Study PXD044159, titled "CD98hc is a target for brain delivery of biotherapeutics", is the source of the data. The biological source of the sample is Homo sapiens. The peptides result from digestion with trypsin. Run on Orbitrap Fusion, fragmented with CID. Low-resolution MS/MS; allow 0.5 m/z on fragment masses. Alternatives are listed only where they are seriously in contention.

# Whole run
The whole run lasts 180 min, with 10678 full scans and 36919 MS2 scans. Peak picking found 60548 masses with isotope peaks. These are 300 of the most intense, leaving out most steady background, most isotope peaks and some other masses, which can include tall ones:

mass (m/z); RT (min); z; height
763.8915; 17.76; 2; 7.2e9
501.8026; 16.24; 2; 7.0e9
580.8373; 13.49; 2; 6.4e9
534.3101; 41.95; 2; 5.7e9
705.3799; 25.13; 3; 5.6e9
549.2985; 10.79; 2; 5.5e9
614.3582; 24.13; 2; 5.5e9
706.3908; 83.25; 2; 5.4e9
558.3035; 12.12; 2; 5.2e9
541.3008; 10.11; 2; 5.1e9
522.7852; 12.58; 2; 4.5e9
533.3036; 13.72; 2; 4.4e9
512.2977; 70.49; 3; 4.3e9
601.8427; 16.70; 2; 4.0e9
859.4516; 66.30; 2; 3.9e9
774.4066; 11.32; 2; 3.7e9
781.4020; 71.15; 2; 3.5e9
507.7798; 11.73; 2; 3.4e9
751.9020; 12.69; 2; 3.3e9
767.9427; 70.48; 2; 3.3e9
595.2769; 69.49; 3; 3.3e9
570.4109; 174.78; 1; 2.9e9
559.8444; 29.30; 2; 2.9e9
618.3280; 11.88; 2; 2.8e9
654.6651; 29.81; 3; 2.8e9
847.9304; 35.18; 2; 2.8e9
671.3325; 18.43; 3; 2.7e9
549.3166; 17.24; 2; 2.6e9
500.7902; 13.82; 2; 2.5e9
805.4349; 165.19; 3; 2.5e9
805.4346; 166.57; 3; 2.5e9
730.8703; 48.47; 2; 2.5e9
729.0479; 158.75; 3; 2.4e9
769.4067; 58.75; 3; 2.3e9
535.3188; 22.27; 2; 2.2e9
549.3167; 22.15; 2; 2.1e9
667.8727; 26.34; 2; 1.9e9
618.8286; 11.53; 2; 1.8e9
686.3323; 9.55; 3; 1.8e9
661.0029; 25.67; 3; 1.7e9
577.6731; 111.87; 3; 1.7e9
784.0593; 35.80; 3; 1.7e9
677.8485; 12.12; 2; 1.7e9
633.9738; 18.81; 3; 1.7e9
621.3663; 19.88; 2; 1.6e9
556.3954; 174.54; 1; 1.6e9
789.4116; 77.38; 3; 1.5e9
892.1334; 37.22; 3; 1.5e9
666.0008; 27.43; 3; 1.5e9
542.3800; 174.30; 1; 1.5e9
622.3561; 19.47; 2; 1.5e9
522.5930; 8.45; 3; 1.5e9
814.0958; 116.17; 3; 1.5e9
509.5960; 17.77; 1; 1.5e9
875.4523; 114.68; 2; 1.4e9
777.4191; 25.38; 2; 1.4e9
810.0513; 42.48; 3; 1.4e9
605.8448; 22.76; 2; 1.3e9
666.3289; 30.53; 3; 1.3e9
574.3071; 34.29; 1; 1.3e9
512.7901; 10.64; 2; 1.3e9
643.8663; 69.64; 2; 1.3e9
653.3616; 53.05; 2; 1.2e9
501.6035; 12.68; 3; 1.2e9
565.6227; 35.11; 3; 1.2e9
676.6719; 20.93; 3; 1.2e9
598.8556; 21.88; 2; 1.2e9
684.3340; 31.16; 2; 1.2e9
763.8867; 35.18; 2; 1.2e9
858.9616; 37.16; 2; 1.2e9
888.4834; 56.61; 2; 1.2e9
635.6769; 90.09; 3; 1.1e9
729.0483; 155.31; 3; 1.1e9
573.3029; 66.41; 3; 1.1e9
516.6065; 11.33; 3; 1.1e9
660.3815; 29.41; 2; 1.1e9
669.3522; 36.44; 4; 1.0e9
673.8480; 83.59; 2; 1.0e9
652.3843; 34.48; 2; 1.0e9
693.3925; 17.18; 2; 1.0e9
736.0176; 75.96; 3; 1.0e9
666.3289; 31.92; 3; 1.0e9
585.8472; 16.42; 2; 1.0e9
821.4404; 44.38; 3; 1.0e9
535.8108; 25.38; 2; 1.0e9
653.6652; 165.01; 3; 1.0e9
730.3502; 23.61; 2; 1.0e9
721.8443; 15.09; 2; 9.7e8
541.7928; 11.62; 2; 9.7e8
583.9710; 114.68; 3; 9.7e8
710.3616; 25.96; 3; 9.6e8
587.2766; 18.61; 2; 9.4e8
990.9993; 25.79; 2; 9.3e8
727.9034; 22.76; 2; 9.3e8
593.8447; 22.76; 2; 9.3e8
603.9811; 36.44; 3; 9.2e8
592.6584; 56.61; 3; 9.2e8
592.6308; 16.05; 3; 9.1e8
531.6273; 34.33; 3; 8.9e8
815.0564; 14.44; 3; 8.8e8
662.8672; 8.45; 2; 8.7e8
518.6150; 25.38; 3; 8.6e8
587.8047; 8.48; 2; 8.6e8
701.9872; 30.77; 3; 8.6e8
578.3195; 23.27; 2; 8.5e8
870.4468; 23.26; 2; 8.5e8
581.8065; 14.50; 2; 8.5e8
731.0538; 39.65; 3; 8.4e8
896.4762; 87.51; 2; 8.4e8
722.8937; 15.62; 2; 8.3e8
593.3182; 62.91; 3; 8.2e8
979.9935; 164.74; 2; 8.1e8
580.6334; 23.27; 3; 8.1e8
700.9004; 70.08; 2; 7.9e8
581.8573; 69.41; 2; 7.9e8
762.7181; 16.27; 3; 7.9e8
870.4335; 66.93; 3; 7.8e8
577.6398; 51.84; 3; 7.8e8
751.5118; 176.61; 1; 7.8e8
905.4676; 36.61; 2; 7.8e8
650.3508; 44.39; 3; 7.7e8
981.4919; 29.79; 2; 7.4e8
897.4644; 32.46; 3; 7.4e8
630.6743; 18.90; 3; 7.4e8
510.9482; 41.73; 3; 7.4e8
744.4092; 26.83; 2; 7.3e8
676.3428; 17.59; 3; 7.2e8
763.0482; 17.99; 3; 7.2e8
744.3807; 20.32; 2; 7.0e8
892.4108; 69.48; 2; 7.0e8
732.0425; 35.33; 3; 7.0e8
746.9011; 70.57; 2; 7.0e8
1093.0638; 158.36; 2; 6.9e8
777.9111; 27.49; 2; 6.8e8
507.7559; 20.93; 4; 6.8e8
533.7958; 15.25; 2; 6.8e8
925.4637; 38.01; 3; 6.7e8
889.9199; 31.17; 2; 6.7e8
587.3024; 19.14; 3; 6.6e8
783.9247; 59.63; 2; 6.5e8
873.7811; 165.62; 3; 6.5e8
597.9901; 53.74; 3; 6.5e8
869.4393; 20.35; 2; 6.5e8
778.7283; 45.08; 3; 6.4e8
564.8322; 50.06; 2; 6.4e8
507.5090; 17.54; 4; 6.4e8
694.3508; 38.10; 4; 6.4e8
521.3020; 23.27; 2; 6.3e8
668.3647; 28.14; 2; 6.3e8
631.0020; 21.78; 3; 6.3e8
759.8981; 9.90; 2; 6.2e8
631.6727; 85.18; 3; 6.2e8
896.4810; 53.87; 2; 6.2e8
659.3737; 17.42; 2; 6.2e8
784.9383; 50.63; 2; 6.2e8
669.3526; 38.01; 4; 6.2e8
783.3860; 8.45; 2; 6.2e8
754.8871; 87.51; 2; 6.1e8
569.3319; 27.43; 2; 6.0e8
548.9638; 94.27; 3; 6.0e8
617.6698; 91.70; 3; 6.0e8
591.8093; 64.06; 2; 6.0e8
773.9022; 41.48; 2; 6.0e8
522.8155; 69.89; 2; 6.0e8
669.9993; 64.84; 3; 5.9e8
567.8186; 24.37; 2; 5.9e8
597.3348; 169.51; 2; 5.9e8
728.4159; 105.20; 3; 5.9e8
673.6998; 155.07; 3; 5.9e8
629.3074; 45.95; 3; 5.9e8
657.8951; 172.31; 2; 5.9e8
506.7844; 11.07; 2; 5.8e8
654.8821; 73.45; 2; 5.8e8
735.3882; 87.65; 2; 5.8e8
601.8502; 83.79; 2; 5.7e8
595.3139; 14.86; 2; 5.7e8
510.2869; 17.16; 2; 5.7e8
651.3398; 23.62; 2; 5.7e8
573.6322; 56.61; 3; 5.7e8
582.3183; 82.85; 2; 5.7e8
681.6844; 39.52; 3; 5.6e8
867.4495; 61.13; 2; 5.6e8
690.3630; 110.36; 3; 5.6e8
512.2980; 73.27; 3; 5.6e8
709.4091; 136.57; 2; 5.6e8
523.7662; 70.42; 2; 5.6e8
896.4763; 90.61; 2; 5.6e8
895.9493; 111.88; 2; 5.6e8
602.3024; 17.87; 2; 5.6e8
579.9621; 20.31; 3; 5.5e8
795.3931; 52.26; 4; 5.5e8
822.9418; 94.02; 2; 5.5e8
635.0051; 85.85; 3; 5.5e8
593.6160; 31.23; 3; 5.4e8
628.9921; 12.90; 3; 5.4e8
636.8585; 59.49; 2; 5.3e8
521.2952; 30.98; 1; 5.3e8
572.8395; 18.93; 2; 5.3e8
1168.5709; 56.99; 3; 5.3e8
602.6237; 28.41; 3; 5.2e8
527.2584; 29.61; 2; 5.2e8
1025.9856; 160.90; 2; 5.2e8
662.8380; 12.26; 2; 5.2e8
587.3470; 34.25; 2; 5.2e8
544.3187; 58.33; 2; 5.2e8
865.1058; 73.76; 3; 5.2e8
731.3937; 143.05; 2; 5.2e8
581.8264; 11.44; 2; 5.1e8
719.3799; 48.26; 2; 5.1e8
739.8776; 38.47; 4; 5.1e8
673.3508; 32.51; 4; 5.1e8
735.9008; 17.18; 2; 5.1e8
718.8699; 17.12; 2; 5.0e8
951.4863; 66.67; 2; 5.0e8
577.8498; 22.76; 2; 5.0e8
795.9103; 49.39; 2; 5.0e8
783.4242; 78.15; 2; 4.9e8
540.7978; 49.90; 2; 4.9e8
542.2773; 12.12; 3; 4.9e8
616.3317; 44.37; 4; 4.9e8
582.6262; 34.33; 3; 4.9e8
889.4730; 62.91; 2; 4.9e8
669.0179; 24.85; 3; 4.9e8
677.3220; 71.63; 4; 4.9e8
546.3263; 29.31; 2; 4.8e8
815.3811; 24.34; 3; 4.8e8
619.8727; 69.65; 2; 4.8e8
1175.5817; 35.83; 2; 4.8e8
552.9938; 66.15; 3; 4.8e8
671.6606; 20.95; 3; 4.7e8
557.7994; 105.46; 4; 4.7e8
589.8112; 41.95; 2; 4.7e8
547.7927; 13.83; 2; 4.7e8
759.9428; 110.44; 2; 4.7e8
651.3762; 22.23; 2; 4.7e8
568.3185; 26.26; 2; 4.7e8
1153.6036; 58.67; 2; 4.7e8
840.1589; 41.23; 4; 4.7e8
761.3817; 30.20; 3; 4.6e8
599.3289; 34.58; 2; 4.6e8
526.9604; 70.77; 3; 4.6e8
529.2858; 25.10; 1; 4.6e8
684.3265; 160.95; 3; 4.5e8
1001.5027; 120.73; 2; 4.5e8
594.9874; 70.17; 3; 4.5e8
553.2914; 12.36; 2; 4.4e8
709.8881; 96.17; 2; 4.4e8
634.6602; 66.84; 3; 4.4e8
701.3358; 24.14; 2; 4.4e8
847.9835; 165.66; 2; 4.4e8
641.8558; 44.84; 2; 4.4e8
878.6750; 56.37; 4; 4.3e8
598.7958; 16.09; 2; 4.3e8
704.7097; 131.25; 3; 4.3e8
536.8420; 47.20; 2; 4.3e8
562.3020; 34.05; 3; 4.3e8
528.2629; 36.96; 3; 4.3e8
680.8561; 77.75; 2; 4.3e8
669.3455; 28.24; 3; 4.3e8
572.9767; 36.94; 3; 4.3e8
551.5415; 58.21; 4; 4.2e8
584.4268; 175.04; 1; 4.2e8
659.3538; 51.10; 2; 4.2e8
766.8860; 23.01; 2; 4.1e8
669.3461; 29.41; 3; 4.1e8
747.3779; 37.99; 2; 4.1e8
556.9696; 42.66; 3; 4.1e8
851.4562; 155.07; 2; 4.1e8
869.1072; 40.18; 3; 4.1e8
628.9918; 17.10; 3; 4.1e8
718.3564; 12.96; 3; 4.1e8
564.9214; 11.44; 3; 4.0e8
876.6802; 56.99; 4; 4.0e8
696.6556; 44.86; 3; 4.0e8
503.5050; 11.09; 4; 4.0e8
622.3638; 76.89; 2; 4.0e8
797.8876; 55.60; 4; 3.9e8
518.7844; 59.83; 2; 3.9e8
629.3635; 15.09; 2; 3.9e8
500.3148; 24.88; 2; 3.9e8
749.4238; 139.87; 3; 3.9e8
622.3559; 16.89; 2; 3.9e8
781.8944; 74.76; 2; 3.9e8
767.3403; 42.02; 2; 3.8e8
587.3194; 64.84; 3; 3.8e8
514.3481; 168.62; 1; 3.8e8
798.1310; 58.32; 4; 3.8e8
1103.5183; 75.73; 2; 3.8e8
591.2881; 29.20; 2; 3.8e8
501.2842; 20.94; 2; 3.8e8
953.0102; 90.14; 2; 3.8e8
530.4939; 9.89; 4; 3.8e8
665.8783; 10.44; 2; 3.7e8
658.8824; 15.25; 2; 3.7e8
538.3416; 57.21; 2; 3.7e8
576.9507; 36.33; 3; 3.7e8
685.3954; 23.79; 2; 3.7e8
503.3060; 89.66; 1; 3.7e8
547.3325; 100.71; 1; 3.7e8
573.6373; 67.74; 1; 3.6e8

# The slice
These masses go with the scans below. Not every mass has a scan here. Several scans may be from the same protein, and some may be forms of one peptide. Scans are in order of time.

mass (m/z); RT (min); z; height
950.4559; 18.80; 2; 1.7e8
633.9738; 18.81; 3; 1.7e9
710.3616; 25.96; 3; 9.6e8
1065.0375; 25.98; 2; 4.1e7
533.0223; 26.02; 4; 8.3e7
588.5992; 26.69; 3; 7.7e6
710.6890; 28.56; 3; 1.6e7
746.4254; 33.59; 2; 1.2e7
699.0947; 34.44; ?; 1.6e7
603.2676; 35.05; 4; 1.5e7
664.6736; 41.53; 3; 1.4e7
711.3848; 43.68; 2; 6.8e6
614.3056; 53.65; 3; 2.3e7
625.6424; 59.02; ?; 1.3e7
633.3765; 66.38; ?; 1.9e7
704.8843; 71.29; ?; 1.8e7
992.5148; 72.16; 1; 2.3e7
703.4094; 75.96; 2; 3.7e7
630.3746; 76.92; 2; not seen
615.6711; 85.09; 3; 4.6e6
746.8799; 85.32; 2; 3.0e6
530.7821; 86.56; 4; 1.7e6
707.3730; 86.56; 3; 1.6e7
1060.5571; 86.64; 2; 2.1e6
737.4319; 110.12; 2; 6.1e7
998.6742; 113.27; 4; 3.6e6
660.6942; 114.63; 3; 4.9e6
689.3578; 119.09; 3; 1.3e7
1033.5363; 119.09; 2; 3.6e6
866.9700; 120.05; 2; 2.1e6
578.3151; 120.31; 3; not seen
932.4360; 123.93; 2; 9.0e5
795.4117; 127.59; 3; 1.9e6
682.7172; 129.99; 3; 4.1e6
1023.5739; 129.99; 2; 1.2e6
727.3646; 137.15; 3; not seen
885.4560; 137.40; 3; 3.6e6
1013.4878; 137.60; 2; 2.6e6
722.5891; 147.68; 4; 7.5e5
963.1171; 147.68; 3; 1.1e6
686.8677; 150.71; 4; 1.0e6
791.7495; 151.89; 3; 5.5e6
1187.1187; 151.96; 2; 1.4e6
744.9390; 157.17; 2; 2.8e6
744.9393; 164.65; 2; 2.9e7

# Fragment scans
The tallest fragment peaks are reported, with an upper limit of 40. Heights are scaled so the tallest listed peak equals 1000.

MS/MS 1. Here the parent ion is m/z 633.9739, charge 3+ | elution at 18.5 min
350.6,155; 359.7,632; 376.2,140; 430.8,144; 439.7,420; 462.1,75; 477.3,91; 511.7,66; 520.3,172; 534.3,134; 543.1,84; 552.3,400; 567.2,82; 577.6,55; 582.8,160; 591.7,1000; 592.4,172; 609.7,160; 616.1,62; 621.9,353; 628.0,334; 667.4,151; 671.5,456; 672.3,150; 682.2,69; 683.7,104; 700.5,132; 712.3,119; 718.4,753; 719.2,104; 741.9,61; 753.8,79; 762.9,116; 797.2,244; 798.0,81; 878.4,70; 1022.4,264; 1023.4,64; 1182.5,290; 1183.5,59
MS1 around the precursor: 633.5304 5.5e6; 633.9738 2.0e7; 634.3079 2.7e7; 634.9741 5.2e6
Fragment matches: y1 376.2; y2 477.3; y3 534.3; y5 718.4; y5^2 359.7; y6 878.4; y6^2 439.7; y8^2 552.3; y9^2 609.7; y10^2 667.4; b5 567.2; b6 682.2; b7 797.2; b9 1022.4; b9^2 511.7; b10 1182.5; b10^2 591.7; b12^2 683.7; b13^2 712.3; b14^2 762.9; y5-H2O 700.5; b10-H2O^2 582.8; b14-H2O^2 753.8; parent-H2O^3 628.0; y5+i 719.2; b7+i 798.0; b9+i 1023.4; b10+i 1183.5
First choice: HSQTIDDPQC(cam)PSGTK(tmt) [secure, 99%]
From: Collagen alpha-1(IV) chain (COL4A1, P02462)

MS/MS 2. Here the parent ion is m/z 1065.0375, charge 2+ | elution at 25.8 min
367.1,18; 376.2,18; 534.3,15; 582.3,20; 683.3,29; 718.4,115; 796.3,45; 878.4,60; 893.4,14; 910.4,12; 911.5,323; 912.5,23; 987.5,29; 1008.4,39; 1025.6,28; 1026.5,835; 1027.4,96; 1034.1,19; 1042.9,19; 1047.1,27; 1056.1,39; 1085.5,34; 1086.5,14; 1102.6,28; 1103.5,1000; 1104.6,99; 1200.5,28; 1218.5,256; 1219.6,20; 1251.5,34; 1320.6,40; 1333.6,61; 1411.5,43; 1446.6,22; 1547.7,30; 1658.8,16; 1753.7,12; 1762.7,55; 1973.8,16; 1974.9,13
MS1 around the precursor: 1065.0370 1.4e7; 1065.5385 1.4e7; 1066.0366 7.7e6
Relative to scan 1, this peptide measures about 229.16 Da heavier. The peaks in common include scan 1's y1, y3, y5 and y6. Shifted by that mass: scan 1's b5 to 796.3, b6 to 911.5, b7 to 1026.5, b9 to 1251.5, b10 to 1411.5.
Fragment matches: y1 376.2; y3 534.3; y5 718.4; y6 878.4; y8 1103.5; y9 1218.5; y10 1333.6; y11 1446.6; y12 1547.7; y14 1762.7; b1 367.1; b3 582.3; b4 683.3; b5 796.3; b6 911.5; b7 1026.5; b9 1251.5; b10 1411.5; b14 1753.7; y8-H2O 1085.5; y9-H2O 1200.5; b6-H2O 893.4; b7-H2O 1008.4; parent-H2O^2 1056.1; b6+i 912.5; b7+i 1027.4; y8+i 1104.6; y9+i 1219.6
First choice: (tmt)-HSQTIDDPQC(cam)PSGTK(tmt) [secure, 99%]
From: Collagen alpha-1(IV) chain (COL4A1, P02462)

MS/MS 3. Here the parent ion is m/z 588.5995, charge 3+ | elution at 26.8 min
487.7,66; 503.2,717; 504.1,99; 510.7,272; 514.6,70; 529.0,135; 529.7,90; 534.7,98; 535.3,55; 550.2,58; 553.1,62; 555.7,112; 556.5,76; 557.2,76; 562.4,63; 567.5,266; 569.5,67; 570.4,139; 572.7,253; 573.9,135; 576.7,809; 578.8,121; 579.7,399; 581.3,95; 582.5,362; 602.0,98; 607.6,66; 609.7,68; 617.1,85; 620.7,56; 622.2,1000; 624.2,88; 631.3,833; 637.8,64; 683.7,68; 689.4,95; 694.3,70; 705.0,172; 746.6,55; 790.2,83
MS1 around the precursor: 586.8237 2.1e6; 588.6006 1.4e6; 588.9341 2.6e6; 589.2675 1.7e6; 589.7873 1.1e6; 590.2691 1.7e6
Fragment matches: no ion series assigned
First choice: none found

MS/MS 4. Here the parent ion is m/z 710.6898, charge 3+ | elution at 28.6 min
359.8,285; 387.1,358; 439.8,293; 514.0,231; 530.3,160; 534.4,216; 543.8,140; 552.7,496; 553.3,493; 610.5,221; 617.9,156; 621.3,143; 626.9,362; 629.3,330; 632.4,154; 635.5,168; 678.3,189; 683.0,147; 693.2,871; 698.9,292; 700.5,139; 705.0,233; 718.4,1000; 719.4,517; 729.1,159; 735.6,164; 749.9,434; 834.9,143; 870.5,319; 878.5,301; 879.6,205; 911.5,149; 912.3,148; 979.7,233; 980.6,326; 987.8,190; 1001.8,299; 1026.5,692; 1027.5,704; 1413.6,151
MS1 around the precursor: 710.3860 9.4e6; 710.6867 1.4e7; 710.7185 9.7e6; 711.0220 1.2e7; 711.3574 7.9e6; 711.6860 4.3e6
Compared with scan 2, the neutral mass is about 0.99 Da heavier. Shared peaks include scan 2's b6, b7, y3, y5 and y6.
Fragment matches: y3 534.4; y4 621.3; y5 718.4; y5^2 359.8; y6 878.5; y6^2 439.8; y8^2 552.7; y9^2 610.5; b6 911.5; b7 1026.5; b7^2 514.0; b9^2 626.9; y5-H2O 700.5; y8-H2O^2 543.8; b9-H2O^2 617.9; parent-H2O^3 705.0; y5+i 719.4; y6+i 879.6
First choice: (tmt)-HSQTIDDPQ(deam)C(cam)PSGTK(tmt) [probable, 90%] / (tmt)-HSQ(deam)TIDDPQC(cam)PSGTK(tmt) [outside chance, 5%]
From: Collagen alpha-1(IV) chain (COL4A1, P02462)

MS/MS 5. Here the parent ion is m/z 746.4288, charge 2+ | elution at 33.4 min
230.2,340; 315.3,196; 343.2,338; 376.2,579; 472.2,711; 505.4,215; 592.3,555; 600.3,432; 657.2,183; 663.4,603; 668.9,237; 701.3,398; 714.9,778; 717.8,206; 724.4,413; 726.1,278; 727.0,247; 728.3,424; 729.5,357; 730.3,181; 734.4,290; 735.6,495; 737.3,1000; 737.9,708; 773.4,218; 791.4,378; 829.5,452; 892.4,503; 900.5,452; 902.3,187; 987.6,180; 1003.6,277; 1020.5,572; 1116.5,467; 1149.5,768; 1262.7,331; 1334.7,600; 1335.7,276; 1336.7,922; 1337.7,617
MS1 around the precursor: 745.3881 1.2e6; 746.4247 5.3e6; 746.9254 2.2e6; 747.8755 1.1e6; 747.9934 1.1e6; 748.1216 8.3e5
Fragment matches: y1 376.2; y2 505.4; y3 592.3; y4 663.4; y5 791.4; y6 892.4; y7 1020.5; y8 1149.5; b1 343.2; b2 472.2; b3 600.3; b4 701.3; b5 829.5; b6 900.5; b7 987.6; b8 1116.5; y5-H2O 773.4; a1 315.3; parent-H2O^2 737.3
First choice: (tmt)-IEQTQASEK(tmt) [probable, 90%]
From: Laminin subunit alpha-4 (LAMA4, Q16363)

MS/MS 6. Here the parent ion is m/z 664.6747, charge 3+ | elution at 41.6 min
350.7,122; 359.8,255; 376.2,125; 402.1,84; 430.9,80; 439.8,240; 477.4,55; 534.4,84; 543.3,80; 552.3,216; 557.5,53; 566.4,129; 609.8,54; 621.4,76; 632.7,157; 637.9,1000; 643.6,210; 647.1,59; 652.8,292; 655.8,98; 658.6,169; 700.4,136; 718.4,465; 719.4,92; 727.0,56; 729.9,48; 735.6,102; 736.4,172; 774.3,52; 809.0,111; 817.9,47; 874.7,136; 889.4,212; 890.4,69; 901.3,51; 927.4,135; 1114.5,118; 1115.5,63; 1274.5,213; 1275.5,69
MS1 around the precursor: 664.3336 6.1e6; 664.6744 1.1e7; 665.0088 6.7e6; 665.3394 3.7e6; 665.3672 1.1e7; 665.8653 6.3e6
Relative to scan 1, the neutral mass is about 92.10 Da heavier. Shared peaks include scan 1's y1, y2, y3, y5, y5^2, y6^2, y8^2 and y9^2. Moved by the same mass, divided by the ion's charge: that scan's b7 to 889.4 (b6 here), b9 to 1114.5 (b8 here), b10 to 1274.5 (b9 here), b10^2 to 637.9 (b9^2 here), b12^2 to 729.9 (b11^2 here).
Fragment matches: y1 376.2; y2 477.4; y3 534.4; y4 621.4; y5 718.4; y5^2 359.8; y6^2 439.8; y8^2 552.3; y9^2 609.8; b6 889.4; b8 1114.5; b9 1274.5; b9^2 637.9; b11^2 729.9; b13^2 809.0; y5-H2O 700.4; y8-H2O^2 543.3; y5+i 719.4; b6+i 890.4; b8+i 1115.5; b9+i 1275.5
First choice: (tmt)-SQTIDDPQC(cam)PSGTK(tmt) [secure, 99%]
From: Collagen alpha-1(IV) chain (COL4A1, P02462)

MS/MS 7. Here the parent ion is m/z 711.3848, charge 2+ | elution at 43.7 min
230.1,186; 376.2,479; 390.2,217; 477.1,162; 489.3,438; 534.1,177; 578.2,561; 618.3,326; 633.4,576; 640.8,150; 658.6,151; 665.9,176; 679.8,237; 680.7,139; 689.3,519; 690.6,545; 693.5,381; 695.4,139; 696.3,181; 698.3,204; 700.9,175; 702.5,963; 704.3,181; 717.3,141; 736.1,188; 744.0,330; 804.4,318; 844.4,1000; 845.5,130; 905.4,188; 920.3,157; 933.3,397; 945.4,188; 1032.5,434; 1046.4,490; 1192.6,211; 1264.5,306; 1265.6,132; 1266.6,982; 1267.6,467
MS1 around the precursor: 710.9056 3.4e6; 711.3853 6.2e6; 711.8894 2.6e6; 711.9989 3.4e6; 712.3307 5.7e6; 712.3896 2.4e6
Fragment matches: y1 376.2; y2 489.3; y3 618.3; y5 844.4; y6 945.4; y7 1032.5; b1 390.2; b2 477.1; b3 578.2; b5 804.4; b6 933.3; b7 1046.4; parent-H2O^2 702.5; y5+i 845.5
First choice: (tmt)-C(cam)STPEEIK(tmt) [favoured, 80%]
From: Destrin (DSTN, P60981), if the peptide is right

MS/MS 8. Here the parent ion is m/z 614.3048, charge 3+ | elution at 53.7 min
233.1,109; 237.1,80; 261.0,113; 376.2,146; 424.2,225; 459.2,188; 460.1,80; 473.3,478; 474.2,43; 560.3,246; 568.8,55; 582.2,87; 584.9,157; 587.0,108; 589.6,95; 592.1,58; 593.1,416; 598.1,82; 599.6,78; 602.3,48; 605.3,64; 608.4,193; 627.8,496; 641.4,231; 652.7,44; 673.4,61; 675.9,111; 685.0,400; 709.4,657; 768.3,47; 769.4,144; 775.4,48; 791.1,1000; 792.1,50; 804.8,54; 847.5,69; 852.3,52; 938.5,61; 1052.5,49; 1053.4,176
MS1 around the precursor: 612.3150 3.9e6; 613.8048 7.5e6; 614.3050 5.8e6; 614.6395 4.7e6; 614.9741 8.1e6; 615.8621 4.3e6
Fragment matches: y1 376.2; y2 473.3; y2^2 237.1; y3 560.3; y4 673.4; y8^2 599.6; y9^2 627.8; y10^2 709.4; y11^2 791.1; y12^2 847.5; b2 261.0; b3 424.2; b9^2 584.9; b10^2 641.4; b11^2 685.0; b11-H2O^2 675.9; a2 233.1; parent-H2O^3 608.4; y2+i 474.2
First choice: M(ox)LYYGEEHELSPK(tmt) [secure, 99%]
From: Laminin subunit alpha-4 (LAMA4, Q16363)

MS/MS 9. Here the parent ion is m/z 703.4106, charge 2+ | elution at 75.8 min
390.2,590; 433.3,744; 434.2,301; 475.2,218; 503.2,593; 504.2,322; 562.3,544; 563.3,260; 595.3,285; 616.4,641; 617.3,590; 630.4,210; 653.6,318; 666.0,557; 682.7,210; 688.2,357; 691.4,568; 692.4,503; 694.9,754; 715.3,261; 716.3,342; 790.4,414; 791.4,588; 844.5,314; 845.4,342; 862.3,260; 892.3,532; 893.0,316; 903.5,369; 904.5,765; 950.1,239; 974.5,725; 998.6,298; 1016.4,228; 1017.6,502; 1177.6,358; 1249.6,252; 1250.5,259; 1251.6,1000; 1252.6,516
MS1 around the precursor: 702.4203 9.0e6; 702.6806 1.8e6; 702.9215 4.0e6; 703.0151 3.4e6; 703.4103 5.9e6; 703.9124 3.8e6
Fragment matches: y2 433.3; y3 562.3; y4 691.4; y5 790.4; y6 903.5; y7 1016.4; b1 390.2; b2 503.2; b3 616.4; b4 715.3; b5 844.5; y7-H2O 998.6; a2 475.2; y2+i 434.2; y3+i 563.3
First choice: (tmt)-C(cam)IIVEEGK(tmt) [secure, 99%]
From: Destrin (DSTN, P60981)

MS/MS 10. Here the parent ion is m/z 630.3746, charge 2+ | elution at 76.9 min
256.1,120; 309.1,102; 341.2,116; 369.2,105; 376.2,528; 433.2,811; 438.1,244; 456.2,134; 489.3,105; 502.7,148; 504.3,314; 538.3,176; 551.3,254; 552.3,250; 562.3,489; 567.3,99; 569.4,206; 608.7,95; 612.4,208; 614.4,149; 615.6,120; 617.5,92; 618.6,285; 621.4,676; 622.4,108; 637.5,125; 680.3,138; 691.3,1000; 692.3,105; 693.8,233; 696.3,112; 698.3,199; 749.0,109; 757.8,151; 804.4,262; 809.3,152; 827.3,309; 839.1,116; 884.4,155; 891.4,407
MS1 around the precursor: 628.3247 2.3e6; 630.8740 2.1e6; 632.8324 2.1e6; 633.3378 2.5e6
Fragment matches: y1 376.2; y2 433.2; y3 562.3; y4 691.3; y5 804.4; y6 891.4; y7^2 502.7; y8^2 538.3; b3 256.1; b4 369.2; b5 456.2; b6 569.4; b7 698.3; b8 827.3; b9 884.4; b5-H2O 438.1; b6-H2O 551.3; b7-H2O 680.3; b8-H2O 809.3; a4 341.2; parent-H2O^2 621.4; y4+i 692.3
First choice: LAALSIEEGK(tmt) [secure, 99%]
From: Laminin subunit alpha-4 (LAMA4, Q16363)

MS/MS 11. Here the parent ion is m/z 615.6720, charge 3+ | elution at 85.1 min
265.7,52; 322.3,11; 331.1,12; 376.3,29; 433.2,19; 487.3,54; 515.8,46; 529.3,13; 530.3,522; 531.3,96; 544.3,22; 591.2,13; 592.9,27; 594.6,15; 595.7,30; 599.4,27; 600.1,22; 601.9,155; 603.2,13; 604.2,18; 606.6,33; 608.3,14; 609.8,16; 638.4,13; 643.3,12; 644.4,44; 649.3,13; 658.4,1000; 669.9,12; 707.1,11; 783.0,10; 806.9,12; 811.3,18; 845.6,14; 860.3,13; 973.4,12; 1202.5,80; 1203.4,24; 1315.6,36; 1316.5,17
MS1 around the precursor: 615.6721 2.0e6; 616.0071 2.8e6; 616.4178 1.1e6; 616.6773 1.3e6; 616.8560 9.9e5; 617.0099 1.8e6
Fragment matches: y1 376.3; y3 530.3; y3^2 265.7; b1 331.1; b8^2 515.8; b9^2 544.3; b10 1202.5; b10^2 601.9; b11 1315.6; b11^2 658.4; b10-H2O^2 592.9; y3+i 531.3; b10+i 1203.4; b11+i 1316.5
First choice: (tmt)-TPSSEELGGDIPGK(tmt) [secure, 99%]
From: 1-phosphatidylinositol 4,5-bisphosphate phosphodiesterase beta-1 (PLCB1, Q9NQ66)

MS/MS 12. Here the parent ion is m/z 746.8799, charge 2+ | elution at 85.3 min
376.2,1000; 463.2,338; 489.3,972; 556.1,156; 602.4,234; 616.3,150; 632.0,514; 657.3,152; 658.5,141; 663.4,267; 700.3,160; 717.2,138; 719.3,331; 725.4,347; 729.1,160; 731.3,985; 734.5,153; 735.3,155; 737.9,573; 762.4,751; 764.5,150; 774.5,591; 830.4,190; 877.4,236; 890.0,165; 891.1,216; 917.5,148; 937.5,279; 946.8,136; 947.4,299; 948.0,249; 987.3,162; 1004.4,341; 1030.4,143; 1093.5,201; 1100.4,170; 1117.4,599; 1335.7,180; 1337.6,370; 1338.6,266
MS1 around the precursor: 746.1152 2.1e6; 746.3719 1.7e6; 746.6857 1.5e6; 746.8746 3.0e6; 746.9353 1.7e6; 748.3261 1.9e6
Fragment matches: y1 376.2; y2 489.3; y3 602.4; y5 774.5; y6 937.5; b4 556.1; b5 719.3; b8 1004.4; b9 1117.4; y4-NH3 700.3; b8-NH3 987.3; b9-NH3 1100.4; parent-H2O^2 737.9
First choice: YYNDYGDIIK(tmt) [secure, 99%]
From: Cohesin subunit SA-2 (STAG2, Q8N3U4) (or a close relative)

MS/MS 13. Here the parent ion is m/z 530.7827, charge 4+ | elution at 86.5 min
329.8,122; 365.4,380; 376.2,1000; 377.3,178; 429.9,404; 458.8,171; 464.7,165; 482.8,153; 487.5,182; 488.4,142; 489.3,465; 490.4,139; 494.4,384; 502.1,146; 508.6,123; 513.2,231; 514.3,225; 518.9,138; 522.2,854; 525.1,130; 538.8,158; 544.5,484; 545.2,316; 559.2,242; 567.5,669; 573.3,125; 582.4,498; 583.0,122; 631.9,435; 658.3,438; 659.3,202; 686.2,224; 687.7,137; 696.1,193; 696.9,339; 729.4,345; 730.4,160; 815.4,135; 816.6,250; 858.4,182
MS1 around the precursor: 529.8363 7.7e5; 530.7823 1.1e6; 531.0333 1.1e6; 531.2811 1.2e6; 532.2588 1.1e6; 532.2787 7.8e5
Fragment matches: y1 376.2; y2 489.3; y7^2 567.5; y8^2 631.9; y9^2 696.1; b3 559.2; b4 658.3; b5 729.4; b6 858.4; b7^2 494.4; b12^2 816.6; b10-H2O^2 686.2; y1+i 377.3; y2+i 490.4; b4+i 659.3; b5+i 730.4
First choice: (tmt)-LTDVAEEC(cam)QNNQLK(tmt) [secure, 99%]
From: 1-phosphatidylinositol 4,5-bisphosphate phosphodiesterase beta-1 (PLCB1, Q9NQ66)

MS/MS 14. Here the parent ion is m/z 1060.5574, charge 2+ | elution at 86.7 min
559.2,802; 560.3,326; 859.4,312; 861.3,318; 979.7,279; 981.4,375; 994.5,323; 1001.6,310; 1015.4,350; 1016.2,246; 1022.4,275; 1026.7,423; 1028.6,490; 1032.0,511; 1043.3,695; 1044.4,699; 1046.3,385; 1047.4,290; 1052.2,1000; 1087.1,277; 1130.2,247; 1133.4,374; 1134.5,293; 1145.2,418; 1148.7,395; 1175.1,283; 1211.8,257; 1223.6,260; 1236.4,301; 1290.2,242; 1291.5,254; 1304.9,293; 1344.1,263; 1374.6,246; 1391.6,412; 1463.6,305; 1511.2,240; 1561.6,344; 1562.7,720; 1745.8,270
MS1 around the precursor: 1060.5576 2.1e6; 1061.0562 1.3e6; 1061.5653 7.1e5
Fragment matches: y7 1133.4; y9 1391.6; y11 1561.6; b3 559.2; y9-NH3 1374.6; b3+i 560.3; y7+i 1134.5
First choice: (tmt)-LTDVAEEC(cam)QNNQLK(tmt) [uncertain, 60%]
From: 1-phosphatidylinositol 4,5-bisphosphate phosphodiesterase beta-1 (PLCB1, Q9NQ66), if the peptide is right

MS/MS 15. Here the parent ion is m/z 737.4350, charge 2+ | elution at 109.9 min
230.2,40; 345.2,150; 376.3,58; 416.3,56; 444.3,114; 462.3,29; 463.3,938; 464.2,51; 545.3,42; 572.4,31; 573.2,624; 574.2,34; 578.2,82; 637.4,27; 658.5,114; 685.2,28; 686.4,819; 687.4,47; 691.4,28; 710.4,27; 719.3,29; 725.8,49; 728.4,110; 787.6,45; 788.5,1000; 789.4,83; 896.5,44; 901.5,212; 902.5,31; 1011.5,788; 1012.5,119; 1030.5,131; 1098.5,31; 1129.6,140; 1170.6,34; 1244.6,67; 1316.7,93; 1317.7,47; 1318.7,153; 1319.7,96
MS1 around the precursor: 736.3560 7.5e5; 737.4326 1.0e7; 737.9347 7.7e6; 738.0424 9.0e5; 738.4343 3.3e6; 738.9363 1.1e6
Fragment matches: y1 376.3; y2 463.3; y3 578.2; y4 691.4; y5 788.5; y6 901.5; y7 1030.5; y8 1129.6; b1 345.2; b2 444.3; b3 573.2; b4 686.4; b6 896.5; b7 1011.5; b8 1098.5; a2 416.3; a3 545.3; a4 658.5; parent-H2O^2 728.4; y2+i 464.2; b3+i 574.2; b4+i 687.4; y5+i 789.4; y6+i 902.5; b7+i 1012.5
First choice: (tmt)-DVEIPLDSK(tmt) [secure, 99%]
From: Laminin subunit alpha-4 (LAMA4, Q16363)

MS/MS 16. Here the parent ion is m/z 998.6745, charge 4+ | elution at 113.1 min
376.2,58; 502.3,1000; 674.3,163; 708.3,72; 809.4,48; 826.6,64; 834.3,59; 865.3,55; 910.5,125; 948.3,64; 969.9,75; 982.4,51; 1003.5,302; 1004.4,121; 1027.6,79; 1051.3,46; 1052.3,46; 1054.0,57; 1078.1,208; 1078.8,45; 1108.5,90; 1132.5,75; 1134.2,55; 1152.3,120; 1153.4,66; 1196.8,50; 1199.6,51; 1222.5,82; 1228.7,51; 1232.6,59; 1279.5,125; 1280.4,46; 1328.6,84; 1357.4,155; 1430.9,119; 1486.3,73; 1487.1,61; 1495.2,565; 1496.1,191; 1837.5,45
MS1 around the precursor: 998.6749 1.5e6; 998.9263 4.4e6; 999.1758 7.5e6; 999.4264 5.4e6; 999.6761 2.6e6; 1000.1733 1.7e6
Fragment matches: y1 376.2; y4 708.3; y5 809.4; y7 1003.5; y7^2 502.3; y8 1132.5; y16^2 1027.6; y17^2 1078.1; y20^2 1228.7; b4 674.3; b5 834.3; b6 948.3; b7 1108.5; b9 1222.5; b16^2 969.9; b20^2 1199.6; b22^2 1328.6; b24^2 1430.9; b25^2 1495.2; b15-H2O^2 910.5; b18-H2O^2 1054.0; b25-H2O^2 1486.3; b10 or y9 1279.5; y22^2 or b23^2 1357.4; y7+i 1004.4
First choice: (tmt)-NC(cam)AVC(cam)NC(cam)GGGPC(cam)DSVTGEC(cam)LEEGFEPPTGC(cam)DK(tmt) [probable, 90%]
From: a variant or close relative of Laminin subunit alpha-4 (LAMA4, Q16363)

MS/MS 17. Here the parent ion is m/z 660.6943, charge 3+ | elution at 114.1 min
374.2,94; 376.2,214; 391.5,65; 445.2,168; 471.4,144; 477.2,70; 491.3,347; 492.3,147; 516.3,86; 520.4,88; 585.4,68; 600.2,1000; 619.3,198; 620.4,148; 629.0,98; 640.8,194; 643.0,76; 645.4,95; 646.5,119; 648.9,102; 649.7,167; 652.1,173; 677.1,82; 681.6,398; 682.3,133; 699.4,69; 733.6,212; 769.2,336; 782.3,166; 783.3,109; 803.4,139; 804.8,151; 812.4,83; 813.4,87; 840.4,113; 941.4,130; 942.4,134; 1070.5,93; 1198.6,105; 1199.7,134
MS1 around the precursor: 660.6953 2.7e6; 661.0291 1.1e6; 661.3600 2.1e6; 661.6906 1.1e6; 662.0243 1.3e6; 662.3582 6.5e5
Fragment matches: y1 376.2; y2 491.3; y3 619.3; y4 782.3; y4^2 391.5; y6^2 520.4; b4 699.4; b5 812.4; b6 941.4; b8 1198.6; b8^2 600.2; b9^2 681.6; b11^2 803.4; b4-NH3 682.3; b2 or b6^2 471.4; y2+i 492.3; y4+i 783.3
First choice: (tmt)-LQVELEQEYQDK(tmt) [secure, 99%]
From: 1-phosphatidylinositol 4,5-bisphosphate phosphodiesterase beta-1 (PLCB1, Q9NQ66)

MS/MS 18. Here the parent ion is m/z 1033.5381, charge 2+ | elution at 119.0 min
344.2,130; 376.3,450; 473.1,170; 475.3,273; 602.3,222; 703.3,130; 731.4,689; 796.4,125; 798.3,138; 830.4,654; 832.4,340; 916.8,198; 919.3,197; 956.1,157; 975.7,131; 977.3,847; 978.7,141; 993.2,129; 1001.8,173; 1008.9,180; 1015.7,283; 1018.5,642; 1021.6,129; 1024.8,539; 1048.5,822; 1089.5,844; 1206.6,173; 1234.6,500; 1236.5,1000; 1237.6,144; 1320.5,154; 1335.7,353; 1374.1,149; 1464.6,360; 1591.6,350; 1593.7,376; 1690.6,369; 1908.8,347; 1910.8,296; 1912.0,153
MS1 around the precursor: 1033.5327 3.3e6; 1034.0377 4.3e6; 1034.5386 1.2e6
Fragment matches: y1 376.3; y2 475.3; y5 832.4; y6 1018.5; y7 1089.5; y8 1236.5; y9 1335.7; y10 1464.6; y11 1593.7; b1 344.2; b2 473.1; b3 602.3; b4 731.4; b5 830.4; b6 977.3; b7 1048.5; b8 1234.6; b11 1591.6; b12 1690.6; a4 703.3; a8 1206.6; parent-H2O^2 1024.8; y8+i 1237.6
First choice: (tmt)-NEEEVFAWNNEVK(tmt) [secure, 99%]
From: Alpha-aminoadipic semialdehyde dehydrogenase (ALDH7A1, P49419)

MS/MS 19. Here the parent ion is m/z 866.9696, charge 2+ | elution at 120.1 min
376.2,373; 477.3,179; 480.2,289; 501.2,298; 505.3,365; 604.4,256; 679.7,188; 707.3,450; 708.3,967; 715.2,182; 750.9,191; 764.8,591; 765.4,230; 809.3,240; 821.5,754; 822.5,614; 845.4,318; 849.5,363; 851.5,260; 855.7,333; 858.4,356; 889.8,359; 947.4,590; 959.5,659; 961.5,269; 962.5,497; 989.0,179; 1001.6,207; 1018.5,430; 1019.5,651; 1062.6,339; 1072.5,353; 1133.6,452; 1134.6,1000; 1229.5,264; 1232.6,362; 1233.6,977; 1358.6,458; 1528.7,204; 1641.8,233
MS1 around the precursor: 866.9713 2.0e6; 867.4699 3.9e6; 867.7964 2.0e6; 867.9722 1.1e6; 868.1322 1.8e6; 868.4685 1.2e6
Fragment matches: y1 376.2; y2 505.3; y3 604.4; y6 961.5; y7 1018.5; y8 1133.6; y9 1232.6; b5 501.2; b7 715.2; y7-NH3 1001.6; parent-H2O^2 858.4
First choice: SENAVVDGPFLVEK(tmt) [secure, 99%]
From: NHL repeat-containing protein 2 (NHLRC2, Q8NBF2)

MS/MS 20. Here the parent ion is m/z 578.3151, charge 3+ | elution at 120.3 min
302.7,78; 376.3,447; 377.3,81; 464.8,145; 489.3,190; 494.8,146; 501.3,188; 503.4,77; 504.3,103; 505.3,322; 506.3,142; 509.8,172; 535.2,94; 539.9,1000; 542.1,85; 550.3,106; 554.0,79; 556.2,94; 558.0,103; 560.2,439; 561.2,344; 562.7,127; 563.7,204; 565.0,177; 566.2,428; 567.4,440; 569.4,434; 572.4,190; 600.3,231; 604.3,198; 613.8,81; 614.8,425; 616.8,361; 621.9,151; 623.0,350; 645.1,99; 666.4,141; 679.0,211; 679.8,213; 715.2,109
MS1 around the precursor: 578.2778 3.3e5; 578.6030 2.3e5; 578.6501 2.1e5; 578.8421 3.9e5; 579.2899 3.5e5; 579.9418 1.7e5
Same neutral mass as scan 19, in a different charge state and at about the same time. The peaks in common include scan 19's b5, b7, y1, y2 and y3.
Fragment matches: y1 376.3; y2 505.3; y3 604.3; y3^2 302.7; y7^2 509.8; y8^2 567.4; y9^2 616.8; y10^2 666.4; b5 501.3; b6 600.3; b7 715.2; b12^2 614.8; b13^2 679.8; y1+i 377.3; y2+i 506.3
First choice: SENAVVDGPFLVEK(tmt) [secure, 99%]
From: NHL repeat-containing protein 2 (NHLRC2, Q8NBF2)

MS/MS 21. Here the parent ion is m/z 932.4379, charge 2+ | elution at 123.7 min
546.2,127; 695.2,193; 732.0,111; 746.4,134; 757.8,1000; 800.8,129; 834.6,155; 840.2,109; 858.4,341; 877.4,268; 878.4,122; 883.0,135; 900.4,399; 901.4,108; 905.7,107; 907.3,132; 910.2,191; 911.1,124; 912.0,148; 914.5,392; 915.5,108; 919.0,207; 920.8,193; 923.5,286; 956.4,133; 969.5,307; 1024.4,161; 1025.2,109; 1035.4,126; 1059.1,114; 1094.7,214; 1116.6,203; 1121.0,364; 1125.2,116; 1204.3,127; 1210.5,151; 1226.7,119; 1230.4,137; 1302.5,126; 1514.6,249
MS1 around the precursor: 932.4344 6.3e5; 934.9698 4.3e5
Fragment matches: y4 695.2; y5 858.4; y9 1302.5; y11 1514.6; y11^2 757.8; b7 907.3; parent-H2O^2 923.5
First choice: YWPDDTEVYGDFK(tmt) [secure, 98%]
From: Receptor-type tyrosine-protein phosphatase kappa (PTPRK, Q15262)

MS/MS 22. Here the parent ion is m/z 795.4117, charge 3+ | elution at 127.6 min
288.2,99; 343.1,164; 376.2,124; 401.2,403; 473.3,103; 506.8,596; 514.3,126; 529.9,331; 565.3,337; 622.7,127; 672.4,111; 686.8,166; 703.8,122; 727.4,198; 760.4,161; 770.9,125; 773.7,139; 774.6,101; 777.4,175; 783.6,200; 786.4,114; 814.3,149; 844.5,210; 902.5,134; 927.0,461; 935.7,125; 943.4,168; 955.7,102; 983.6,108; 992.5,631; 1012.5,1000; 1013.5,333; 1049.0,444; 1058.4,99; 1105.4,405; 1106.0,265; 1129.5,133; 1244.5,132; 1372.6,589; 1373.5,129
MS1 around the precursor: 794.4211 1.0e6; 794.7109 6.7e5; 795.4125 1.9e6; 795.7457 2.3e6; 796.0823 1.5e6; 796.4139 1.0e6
Fragment matches: y2 288.2; y3 401.2; y4 514.3; y6 672.4; y8 844.5; y10 1012.5; y10^2 506.8; b1 343.1; b5 727.4; b6 814.3; b7 943.4; b8 1058.4; b8^2 529.9; b9 1129.5; b9^2 565.3; b10 1244.5; b10^2 622.7; b11 1372.6; b11^2 686.8; b13^2 770.9; b17^2 935.7; b18^2 992.5; b19^2 1049.0; b20^2 1105.4; b17-H2O^2 927.0; b18-H2O^2 983.6; y10+i 1013.5; b11+i 1373.5
First choice: (tmt)-LPTDASEDADQPAGDSAILLR [secure, 99%]
From: Coiled-coil domain-containing protein 22 (CCDC22, O60826)

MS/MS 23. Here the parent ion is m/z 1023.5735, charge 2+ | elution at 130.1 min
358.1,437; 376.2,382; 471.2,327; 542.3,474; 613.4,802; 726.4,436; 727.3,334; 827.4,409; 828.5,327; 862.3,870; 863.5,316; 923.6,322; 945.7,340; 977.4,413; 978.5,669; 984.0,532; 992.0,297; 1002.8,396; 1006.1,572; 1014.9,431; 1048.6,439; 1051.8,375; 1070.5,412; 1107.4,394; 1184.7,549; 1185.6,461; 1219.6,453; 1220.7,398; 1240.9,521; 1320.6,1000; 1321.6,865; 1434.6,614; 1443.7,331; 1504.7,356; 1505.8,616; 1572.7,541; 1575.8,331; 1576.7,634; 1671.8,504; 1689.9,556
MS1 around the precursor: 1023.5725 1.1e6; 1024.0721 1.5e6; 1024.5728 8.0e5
Fragment matches: y1 376.2; y5 862.3; y6 977.4; y8 1219.6; y9 1320.6; y11 1504.7; y12 1575.8; b1 358.1; b2 471.2; b3 542.3; b4 613.4; b5 726.4; b6 827.4; b9 1184.7; parent-H2O^2 1014.9; b9+i 1185.6; y8+i 1220.7; y9+i 1321.6
First choice: (tmt)-QLAALTLEDEEEVK(tmt) [secure, 99%]
From: 1-phosphatidylinositol 4,5-bisphosphate phosphodiesterase beta-1 (PLCB1, Q9NQ66)

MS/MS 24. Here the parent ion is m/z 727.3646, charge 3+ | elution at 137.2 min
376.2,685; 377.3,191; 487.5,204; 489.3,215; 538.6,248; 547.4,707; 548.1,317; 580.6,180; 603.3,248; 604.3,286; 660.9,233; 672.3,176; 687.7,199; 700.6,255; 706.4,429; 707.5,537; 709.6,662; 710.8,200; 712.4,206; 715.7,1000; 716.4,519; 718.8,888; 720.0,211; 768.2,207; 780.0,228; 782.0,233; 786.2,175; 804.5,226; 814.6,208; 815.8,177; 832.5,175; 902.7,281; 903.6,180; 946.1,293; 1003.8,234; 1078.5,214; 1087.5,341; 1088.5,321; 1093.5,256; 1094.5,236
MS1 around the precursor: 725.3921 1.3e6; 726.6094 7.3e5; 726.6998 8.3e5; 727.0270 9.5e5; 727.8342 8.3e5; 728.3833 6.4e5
Fragment matches: y6 768.2; y9 1093.5; y9^2 547.4; y10^2 604.3; b4 700.6; b8 1087.5; b16^2 1003.8; b6 or y16-H2O^2 902.7
First choice: (tmt)-ELDLSDANPEVTM(ox)TMLR [uncertain, 60%] / (tmt)-ELDLSDANPEVTMTM(ox)LR [outside chance, 30%]
From: Rabankyrin-5 (ANKFY1, Q9P2R3)

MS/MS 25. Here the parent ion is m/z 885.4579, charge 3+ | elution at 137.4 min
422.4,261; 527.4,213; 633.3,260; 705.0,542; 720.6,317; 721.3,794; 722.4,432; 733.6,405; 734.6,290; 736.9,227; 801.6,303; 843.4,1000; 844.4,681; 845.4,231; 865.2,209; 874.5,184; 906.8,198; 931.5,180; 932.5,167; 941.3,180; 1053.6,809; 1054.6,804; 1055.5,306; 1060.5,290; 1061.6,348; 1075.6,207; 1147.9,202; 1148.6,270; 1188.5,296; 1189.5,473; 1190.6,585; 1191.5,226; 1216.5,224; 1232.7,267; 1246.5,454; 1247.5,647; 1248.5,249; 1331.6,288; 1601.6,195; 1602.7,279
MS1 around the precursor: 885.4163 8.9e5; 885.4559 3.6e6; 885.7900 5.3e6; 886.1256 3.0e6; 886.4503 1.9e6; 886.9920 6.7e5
Fragment matches: y6 633.3; y8 843.4; y8^2 422.4; y10 1053.6; y10^2 527.4; y13^2 705.0; y14^2 733.6; b5 721.3; b7 931.5; b8 1060.5; b9 1189.5; b10 1246.5; b12^2 736.9; b13 1601.6; b13^2 801.6; b15^2 906.8; b20^2 1147.9; y20-H2O^2 1075.6; b5+i 722.4; y8+i 844.4
First choice: (tmt)-GAEYAPLEEGPEEPLPLGNTSVR [probable, 90%]
From: Probable proton-coupled zinc antiporter SLC30A3 (SLC30A3, Q99726)

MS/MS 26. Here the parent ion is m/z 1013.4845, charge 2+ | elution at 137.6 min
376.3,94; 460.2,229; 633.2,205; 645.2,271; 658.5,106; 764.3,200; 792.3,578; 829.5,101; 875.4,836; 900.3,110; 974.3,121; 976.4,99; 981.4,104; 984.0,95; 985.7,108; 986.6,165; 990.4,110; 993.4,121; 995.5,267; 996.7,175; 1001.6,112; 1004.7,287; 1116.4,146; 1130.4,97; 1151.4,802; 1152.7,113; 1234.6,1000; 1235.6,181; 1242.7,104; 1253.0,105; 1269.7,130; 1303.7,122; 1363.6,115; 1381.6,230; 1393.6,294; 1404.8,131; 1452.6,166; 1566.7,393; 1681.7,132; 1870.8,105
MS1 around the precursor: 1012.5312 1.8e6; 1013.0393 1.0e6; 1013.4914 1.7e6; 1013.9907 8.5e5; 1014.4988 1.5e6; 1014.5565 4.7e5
Fragment matches: y7 633.2; y9 875.4; y10 990.4; y12 1234.6; y13 1381.6; y14 1452.6; y15 1566.7; y16 1681.7; b2 460.2; b4 645.2; b5 792.3; b8 1151.4; b10 1393.6; y13-H2O 1363.6; a5 764.3; parent-H2O^2 1004.7; y12+i 1235.6
First choice: (tmt)-DDNAFPFDIEGSSAVGR [secure, 99%]
From: Laminin subunit alpha-4 (LAMA4, Q16363)

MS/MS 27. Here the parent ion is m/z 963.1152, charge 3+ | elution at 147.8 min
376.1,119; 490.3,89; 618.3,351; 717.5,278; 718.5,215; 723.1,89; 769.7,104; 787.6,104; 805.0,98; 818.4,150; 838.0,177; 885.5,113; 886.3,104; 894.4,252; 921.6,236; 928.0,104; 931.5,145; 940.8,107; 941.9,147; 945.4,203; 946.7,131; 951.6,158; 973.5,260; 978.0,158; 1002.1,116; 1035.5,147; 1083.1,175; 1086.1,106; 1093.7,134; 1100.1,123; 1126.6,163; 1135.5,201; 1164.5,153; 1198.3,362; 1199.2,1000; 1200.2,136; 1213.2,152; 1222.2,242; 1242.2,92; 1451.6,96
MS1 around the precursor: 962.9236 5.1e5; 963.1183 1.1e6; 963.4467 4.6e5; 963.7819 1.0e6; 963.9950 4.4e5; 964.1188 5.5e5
Fragment matches: y1 376.1; y2 490.3; y3 618.3; y4 717.5; y5 818.4; y6 946.7; y7 1093.7; y11^2 787.6; y12^2 838.0; y13^2 894.4; y16^2 1083.1; y17^2 1164.5; y18^2 1222.2; b6 723.1; b12 1451.6; b17^2 1035.5; b18^2 1086.1; b19^2 1135.5; b20^2 1199.2; y13-H2O^2 885.5; b19-H2O^2 1126.6; y18-H2O^2 or b10 1213.2
First choice: DEAEDYYDVITHPMDFQTVQNK(tmt) [secure, 99%]
From: Tyrosine-protein kinase BAZ1B (BAZ1B, Q9UIG0)

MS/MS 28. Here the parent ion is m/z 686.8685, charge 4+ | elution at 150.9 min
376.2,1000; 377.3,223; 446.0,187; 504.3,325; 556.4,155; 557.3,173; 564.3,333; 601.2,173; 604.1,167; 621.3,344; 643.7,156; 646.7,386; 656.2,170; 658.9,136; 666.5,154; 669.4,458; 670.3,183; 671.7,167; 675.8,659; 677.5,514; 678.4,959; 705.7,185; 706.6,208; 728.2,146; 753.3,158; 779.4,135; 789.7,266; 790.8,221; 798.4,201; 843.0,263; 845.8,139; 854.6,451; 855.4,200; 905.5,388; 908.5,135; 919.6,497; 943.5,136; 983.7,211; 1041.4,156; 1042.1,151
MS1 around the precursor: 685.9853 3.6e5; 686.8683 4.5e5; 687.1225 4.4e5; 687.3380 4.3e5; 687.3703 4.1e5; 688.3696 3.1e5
Fragment matches: y1 376.2; y2 504.3; y4 779.4; y5 908.5; y11^2 753.3; b3 556.4; b9^2 621.3; b10^2 677.5; b13^2 798.4; b14^2 854.6; b16^2 983.7; b17^2 1041.4; y1+i 377.3
First choice: (tmt)-LGRDDVLLELGPSIEEDC(cam)QK(tmt) [secure, 99%]
From: Myeloid differentiation primary response protein MyD88 (MYD88, Q99836)

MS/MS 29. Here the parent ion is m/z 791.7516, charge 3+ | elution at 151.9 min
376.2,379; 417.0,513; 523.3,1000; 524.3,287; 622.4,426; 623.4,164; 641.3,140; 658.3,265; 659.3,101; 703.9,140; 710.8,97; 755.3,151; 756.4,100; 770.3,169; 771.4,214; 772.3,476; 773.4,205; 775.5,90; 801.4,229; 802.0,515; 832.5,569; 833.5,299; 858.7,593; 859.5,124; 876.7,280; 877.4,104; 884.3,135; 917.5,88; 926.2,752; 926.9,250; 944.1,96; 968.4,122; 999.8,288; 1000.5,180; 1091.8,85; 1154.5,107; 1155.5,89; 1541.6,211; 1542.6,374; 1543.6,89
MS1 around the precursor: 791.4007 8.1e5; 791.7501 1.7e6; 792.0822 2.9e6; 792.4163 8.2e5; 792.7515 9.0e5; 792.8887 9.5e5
Fragment matches: y1 376.2; y2 523.3; y3 622.4; y5 832.5; y5^2 417.0; y11^2 801.4; y12^2 858.7; y15^2 1000.5; b7 658.3; b8 772.3; b10 968.4; b11 1154.5; b14 1541.6; b14^2 771.4; b16^2 876.7; b17^2 926.2; b18^2 999.8; b7-NH3 641.3; b8-NH3 755.3; y2+i 524.3; y3+i 623.4; b7+i 659.3; b8+i 773.4; y5+i 833.5; b11+i 1155.5
First choice: TSQGNAVNPVWEEEPIVFK(tmt) [secure, 99%]
From: 1-phosphatidylinositol 4,5-bisphosphate phosphodiesterase beta-1 (PLCB1, Q9NQ66)

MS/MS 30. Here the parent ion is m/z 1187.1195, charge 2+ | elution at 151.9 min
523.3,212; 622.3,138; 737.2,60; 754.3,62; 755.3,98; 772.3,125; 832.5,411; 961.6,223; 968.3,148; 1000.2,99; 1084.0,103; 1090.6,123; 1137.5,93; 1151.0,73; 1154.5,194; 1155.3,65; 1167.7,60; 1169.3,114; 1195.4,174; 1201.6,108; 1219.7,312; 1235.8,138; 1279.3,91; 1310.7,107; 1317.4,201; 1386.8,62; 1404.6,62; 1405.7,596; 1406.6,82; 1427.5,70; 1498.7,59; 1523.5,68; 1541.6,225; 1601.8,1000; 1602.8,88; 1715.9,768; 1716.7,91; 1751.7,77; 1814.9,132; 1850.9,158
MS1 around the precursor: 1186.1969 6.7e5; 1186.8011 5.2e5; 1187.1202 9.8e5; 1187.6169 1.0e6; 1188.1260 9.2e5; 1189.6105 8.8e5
The same neutral mass as scan 29, in a different charge state and at about the same time. Shared peaks include that scan's b8, b10, b11, b14, y2, y3 and y5.
Fragment matches: y2 523.3; y3 622.3; y5 832.5; y6 961.6; y7 1090.6; y8 1219.7; y9 1405.7; y11 1601.8; y12 1715.9; y13 1814.9; b8 772.3; b10 968.3; b11 1154.5; b14 1541.6; b16 1751.7; b17 1850.9; y8-H2O 1201.6; y17-H2O^2 1084.0; b8-H2O 754.3; b8-NH3 755.3; b11-NH3 1137.5; b14-H2O 1523.5; b11+i 1155.3; y9+i 1406.6; y11+i 1602.8; y12+i 1716.7
First choice: TSQGNAVNPVWEEEPIVFK(tmt) [secure, 99%]
From: 1-phosphatidylinositol 4,5-bisphosphate phosphodiesterase beta-1 (PLCB1, Q9NQ66)

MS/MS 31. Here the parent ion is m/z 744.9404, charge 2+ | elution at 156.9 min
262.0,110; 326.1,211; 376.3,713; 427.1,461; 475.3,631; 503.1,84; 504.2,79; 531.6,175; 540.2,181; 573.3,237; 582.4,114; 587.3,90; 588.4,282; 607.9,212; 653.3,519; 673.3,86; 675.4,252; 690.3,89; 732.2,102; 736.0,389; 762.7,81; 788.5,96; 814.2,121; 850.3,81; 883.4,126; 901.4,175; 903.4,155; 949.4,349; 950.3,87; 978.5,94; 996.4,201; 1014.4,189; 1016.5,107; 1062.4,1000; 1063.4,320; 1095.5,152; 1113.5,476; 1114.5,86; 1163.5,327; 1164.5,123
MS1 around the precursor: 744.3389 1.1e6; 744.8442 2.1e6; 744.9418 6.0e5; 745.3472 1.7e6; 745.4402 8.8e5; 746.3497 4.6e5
Fragment matches: y1 376.3; y2 475.3; y3 588.4; y4 675.4; y5 788.5; y6 903.4; y7 1016.5; b7 814.2; b8 901.4; b9 1014.4; b10 1113.5; b8-H2O 883.4; b9-H2O 996.4; b10-H2O 1095.5; a6 673.3; parent-H2O^2 736.0; b10+i 1114.5
First choice: ETELLDLSLVK(tmt) [secure, 99%]
From: 1-phosphatidylinositol 4,5-bisphosphate phosphodiesterase beta-1 (PLCB1, Q9NQ66)

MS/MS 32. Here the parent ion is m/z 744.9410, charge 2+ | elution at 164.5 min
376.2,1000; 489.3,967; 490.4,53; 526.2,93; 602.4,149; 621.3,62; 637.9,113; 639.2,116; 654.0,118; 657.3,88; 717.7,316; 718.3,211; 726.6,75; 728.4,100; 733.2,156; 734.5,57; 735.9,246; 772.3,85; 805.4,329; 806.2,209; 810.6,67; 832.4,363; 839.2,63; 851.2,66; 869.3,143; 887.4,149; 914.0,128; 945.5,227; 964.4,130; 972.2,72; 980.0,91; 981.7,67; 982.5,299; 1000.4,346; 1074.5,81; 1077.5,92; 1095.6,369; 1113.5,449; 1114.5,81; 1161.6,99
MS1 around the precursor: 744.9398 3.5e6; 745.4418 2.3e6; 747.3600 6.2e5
Fragment matches: y1 376.2; y2 489.3; y3 602.4; y5 832.4; y6 945.5; y7 1074.5; y8 1161.6; y9^2 637.9; b6 657.3; b7 772.3; b8 887.4; b9 1000.4; b10 1113.5; b5-H2O 526.2; b6-H2O 639.2; b8-H2O 869.3; b9-H2O 982.5; b10-H2O 1095.6; parent-H2O^2 735.9; y2+i 490.4; b10+i 1114.5
First choice: LTLSELDDIIK(tmt) [secure, 99%]
From: Laminin subunit alpha-4 (LAMA4, Q16363)

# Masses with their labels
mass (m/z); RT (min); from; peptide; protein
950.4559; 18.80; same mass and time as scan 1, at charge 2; HSQTIDDPQC(cam)PSGTK(tmt); COL4A1
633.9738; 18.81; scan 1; HSQTIDDPQC(cam)PSGTK(tmt); COL4A1
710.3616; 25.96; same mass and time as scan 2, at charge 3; (tmt)-HSQTIDDPQC(cam)PSGTK(tmt); COL4A1
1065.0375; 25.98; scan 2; (tmt)-HSQTIDDPQC(cam)PSGTK(tmt); COL4A1
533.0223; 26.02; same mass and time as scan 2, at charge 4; (tmt)-HSQTIDDPQC(cam)PSGTK(tmt); COL4A1
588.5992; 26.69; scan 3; unknown; -
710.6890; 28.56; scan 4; (tmt)-HSQTIDDPQ(deam)C(cam)PSGTK(tmt) (site uncertain); COL4A1
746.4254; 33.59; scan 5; (tmt)-IEQTQASEK(tmt); LAMA4
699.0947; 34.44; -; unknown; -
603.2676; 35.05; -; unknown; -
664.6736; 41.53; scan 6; (tmt)-SQTIDDPQC(cam)PSGTK(tmt); COL4A1
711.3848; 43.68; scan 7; (tmt)-C(cam)STPEEIK(tmt) (uncertain); DSTN, if the peptide is right
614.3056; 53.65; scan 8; M(ox)LYYGEEHELSPK(tmt); LAMA4
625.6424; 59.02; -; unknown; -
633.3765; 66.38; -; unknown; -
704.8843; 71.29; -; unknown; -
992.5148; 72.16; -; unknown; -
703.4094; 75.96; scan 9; (tmt)-C(cam)IIVEEGK(tmt); DSTN
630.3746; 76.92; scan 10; LAALSIEEGK(tmt); LAMA4
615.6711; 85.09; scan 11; (tmt)-TPSSEELGGDIPGK(tmt); PLCB1
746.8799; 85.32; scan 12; YYNDYGDIIK(tmt); STAG2 (or a close relative)
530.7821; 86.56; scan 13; (tmt)-LTDVAEEC(cam)QNNQLK(tmt); PLCB1
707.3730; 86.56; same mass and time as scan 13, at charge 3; (tmt)-LTDVAEEC(cam)QNNQLK(tmt); PLCB1
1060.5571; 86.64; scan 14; (tmt)-LTDVAEEC(cam)QNNQLK(tmt) (uncertain); PLCB1, if the peptide is right
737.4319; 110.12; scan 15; (tmt)-DVEIPLDSK(tmt); LAMA4
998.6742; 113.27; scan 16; (tmt)-NC(cam)AVC(cam)NC(cam)GGGPC(cam)DSVTGEC(cam)LEEGFEPPTGC(cam)DK(tmt); a variant or close relative of LAMA4
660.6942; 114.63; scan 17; (tmt)-LQVELEQEYQDK(tmt); PLCB1
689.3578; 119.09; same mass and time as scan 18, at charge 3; (tmt)-NEEEVFAWNNEVK(tmt); ALDH7A1
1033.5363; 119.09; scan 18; (tmt)-NEEEVFAWNNEVK(tmt); ALDH7A1
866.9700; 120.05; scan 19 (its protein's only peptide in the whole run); SENAVVDGPFLVEK(tmt); NHLRC2 (rests on one peptide)
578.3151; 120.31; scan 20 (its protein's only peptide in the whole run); SENAVVDGPFLVEK(tmt); NHLRC2 (rests on one peptide)
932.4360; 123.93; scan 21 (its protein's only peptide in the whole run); YWPDDTEVYGDFK(tmt); PTPRK (rests on one peptide)
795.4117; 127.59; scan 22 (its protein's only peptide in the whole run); (tmt)-LPTDASEDADQPAGDSAILLR; CCDC22 (rests on one peptide)
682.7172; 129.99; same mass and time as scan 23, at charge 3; (tmt)-QLAALTLEDEEEVK(tmt); PLCB1
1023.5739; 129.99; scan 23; (tmt)-QLAALTLEDEEEVK(tmt); PLCB1
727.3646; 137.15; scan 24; (tmt)-ELDLSDANPEVTM(ox)TMLR (site uncertain); ANKFY1
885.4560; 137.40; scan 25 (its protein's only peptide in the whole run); (tmt)-GAEYAPLEEGPEEPLPLGNTSVR; SLC30A3 (rests on one peptide)
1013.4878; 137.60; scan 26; (tmt)-DDNAFPFDIEGSSAVGR; LAMA4
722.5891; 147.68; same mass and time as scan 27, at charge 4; DEAEDYYDVITHPMDFQTVQNK(tmt); BAZ1B
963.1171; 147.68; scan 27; DEAEDYYDVITHPMDFQTVQNK(tmt); BAZ1B
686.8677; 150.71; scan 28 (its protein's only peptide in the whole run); (tmt)-LGRDDVLLELGPSIEEDC(cam)QK(tmt); MYD88 (rests on one peptide)
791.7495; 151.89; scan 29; TSQGNAVNPVWEEEPIVFK(tmt); PLCB1
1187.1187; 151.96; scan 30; TSQGNAVNPVWEEEPIVFK(tmt); PLCB1
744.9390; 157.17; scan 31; ETELLDLSLVK(tmt); PLCB1
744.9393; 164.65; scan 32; LTLSELDDIIK(tmt); LAMA4

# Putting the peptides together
- Scans 1, 2, 4 and 6: 2 peptides of Collagen alpha-1(IV) chain (COL4A1, P02462). These scans cover residues 1451-1465 of its 1669 residues.
- Scans 5, 8, 10, 15, 16, 26 and 32: 7 peptides of Laminin subunit alpha-4 (LAMA4, Q16363) or of its close relatives.
- Scans 11, 13, 17, 23, 29, 30 and 31: 6 peptides of 1-phosphatidylinositol 4,5-bisphosphate phosphodiesterase beta-1 (PLCB1, Q9NQ66). These scans cover residues 60-70, 717-735, 826-839, 1042-1055, 1142-1153 and 1197-1210 of its 1216 residues. Scan 14 may belong here too.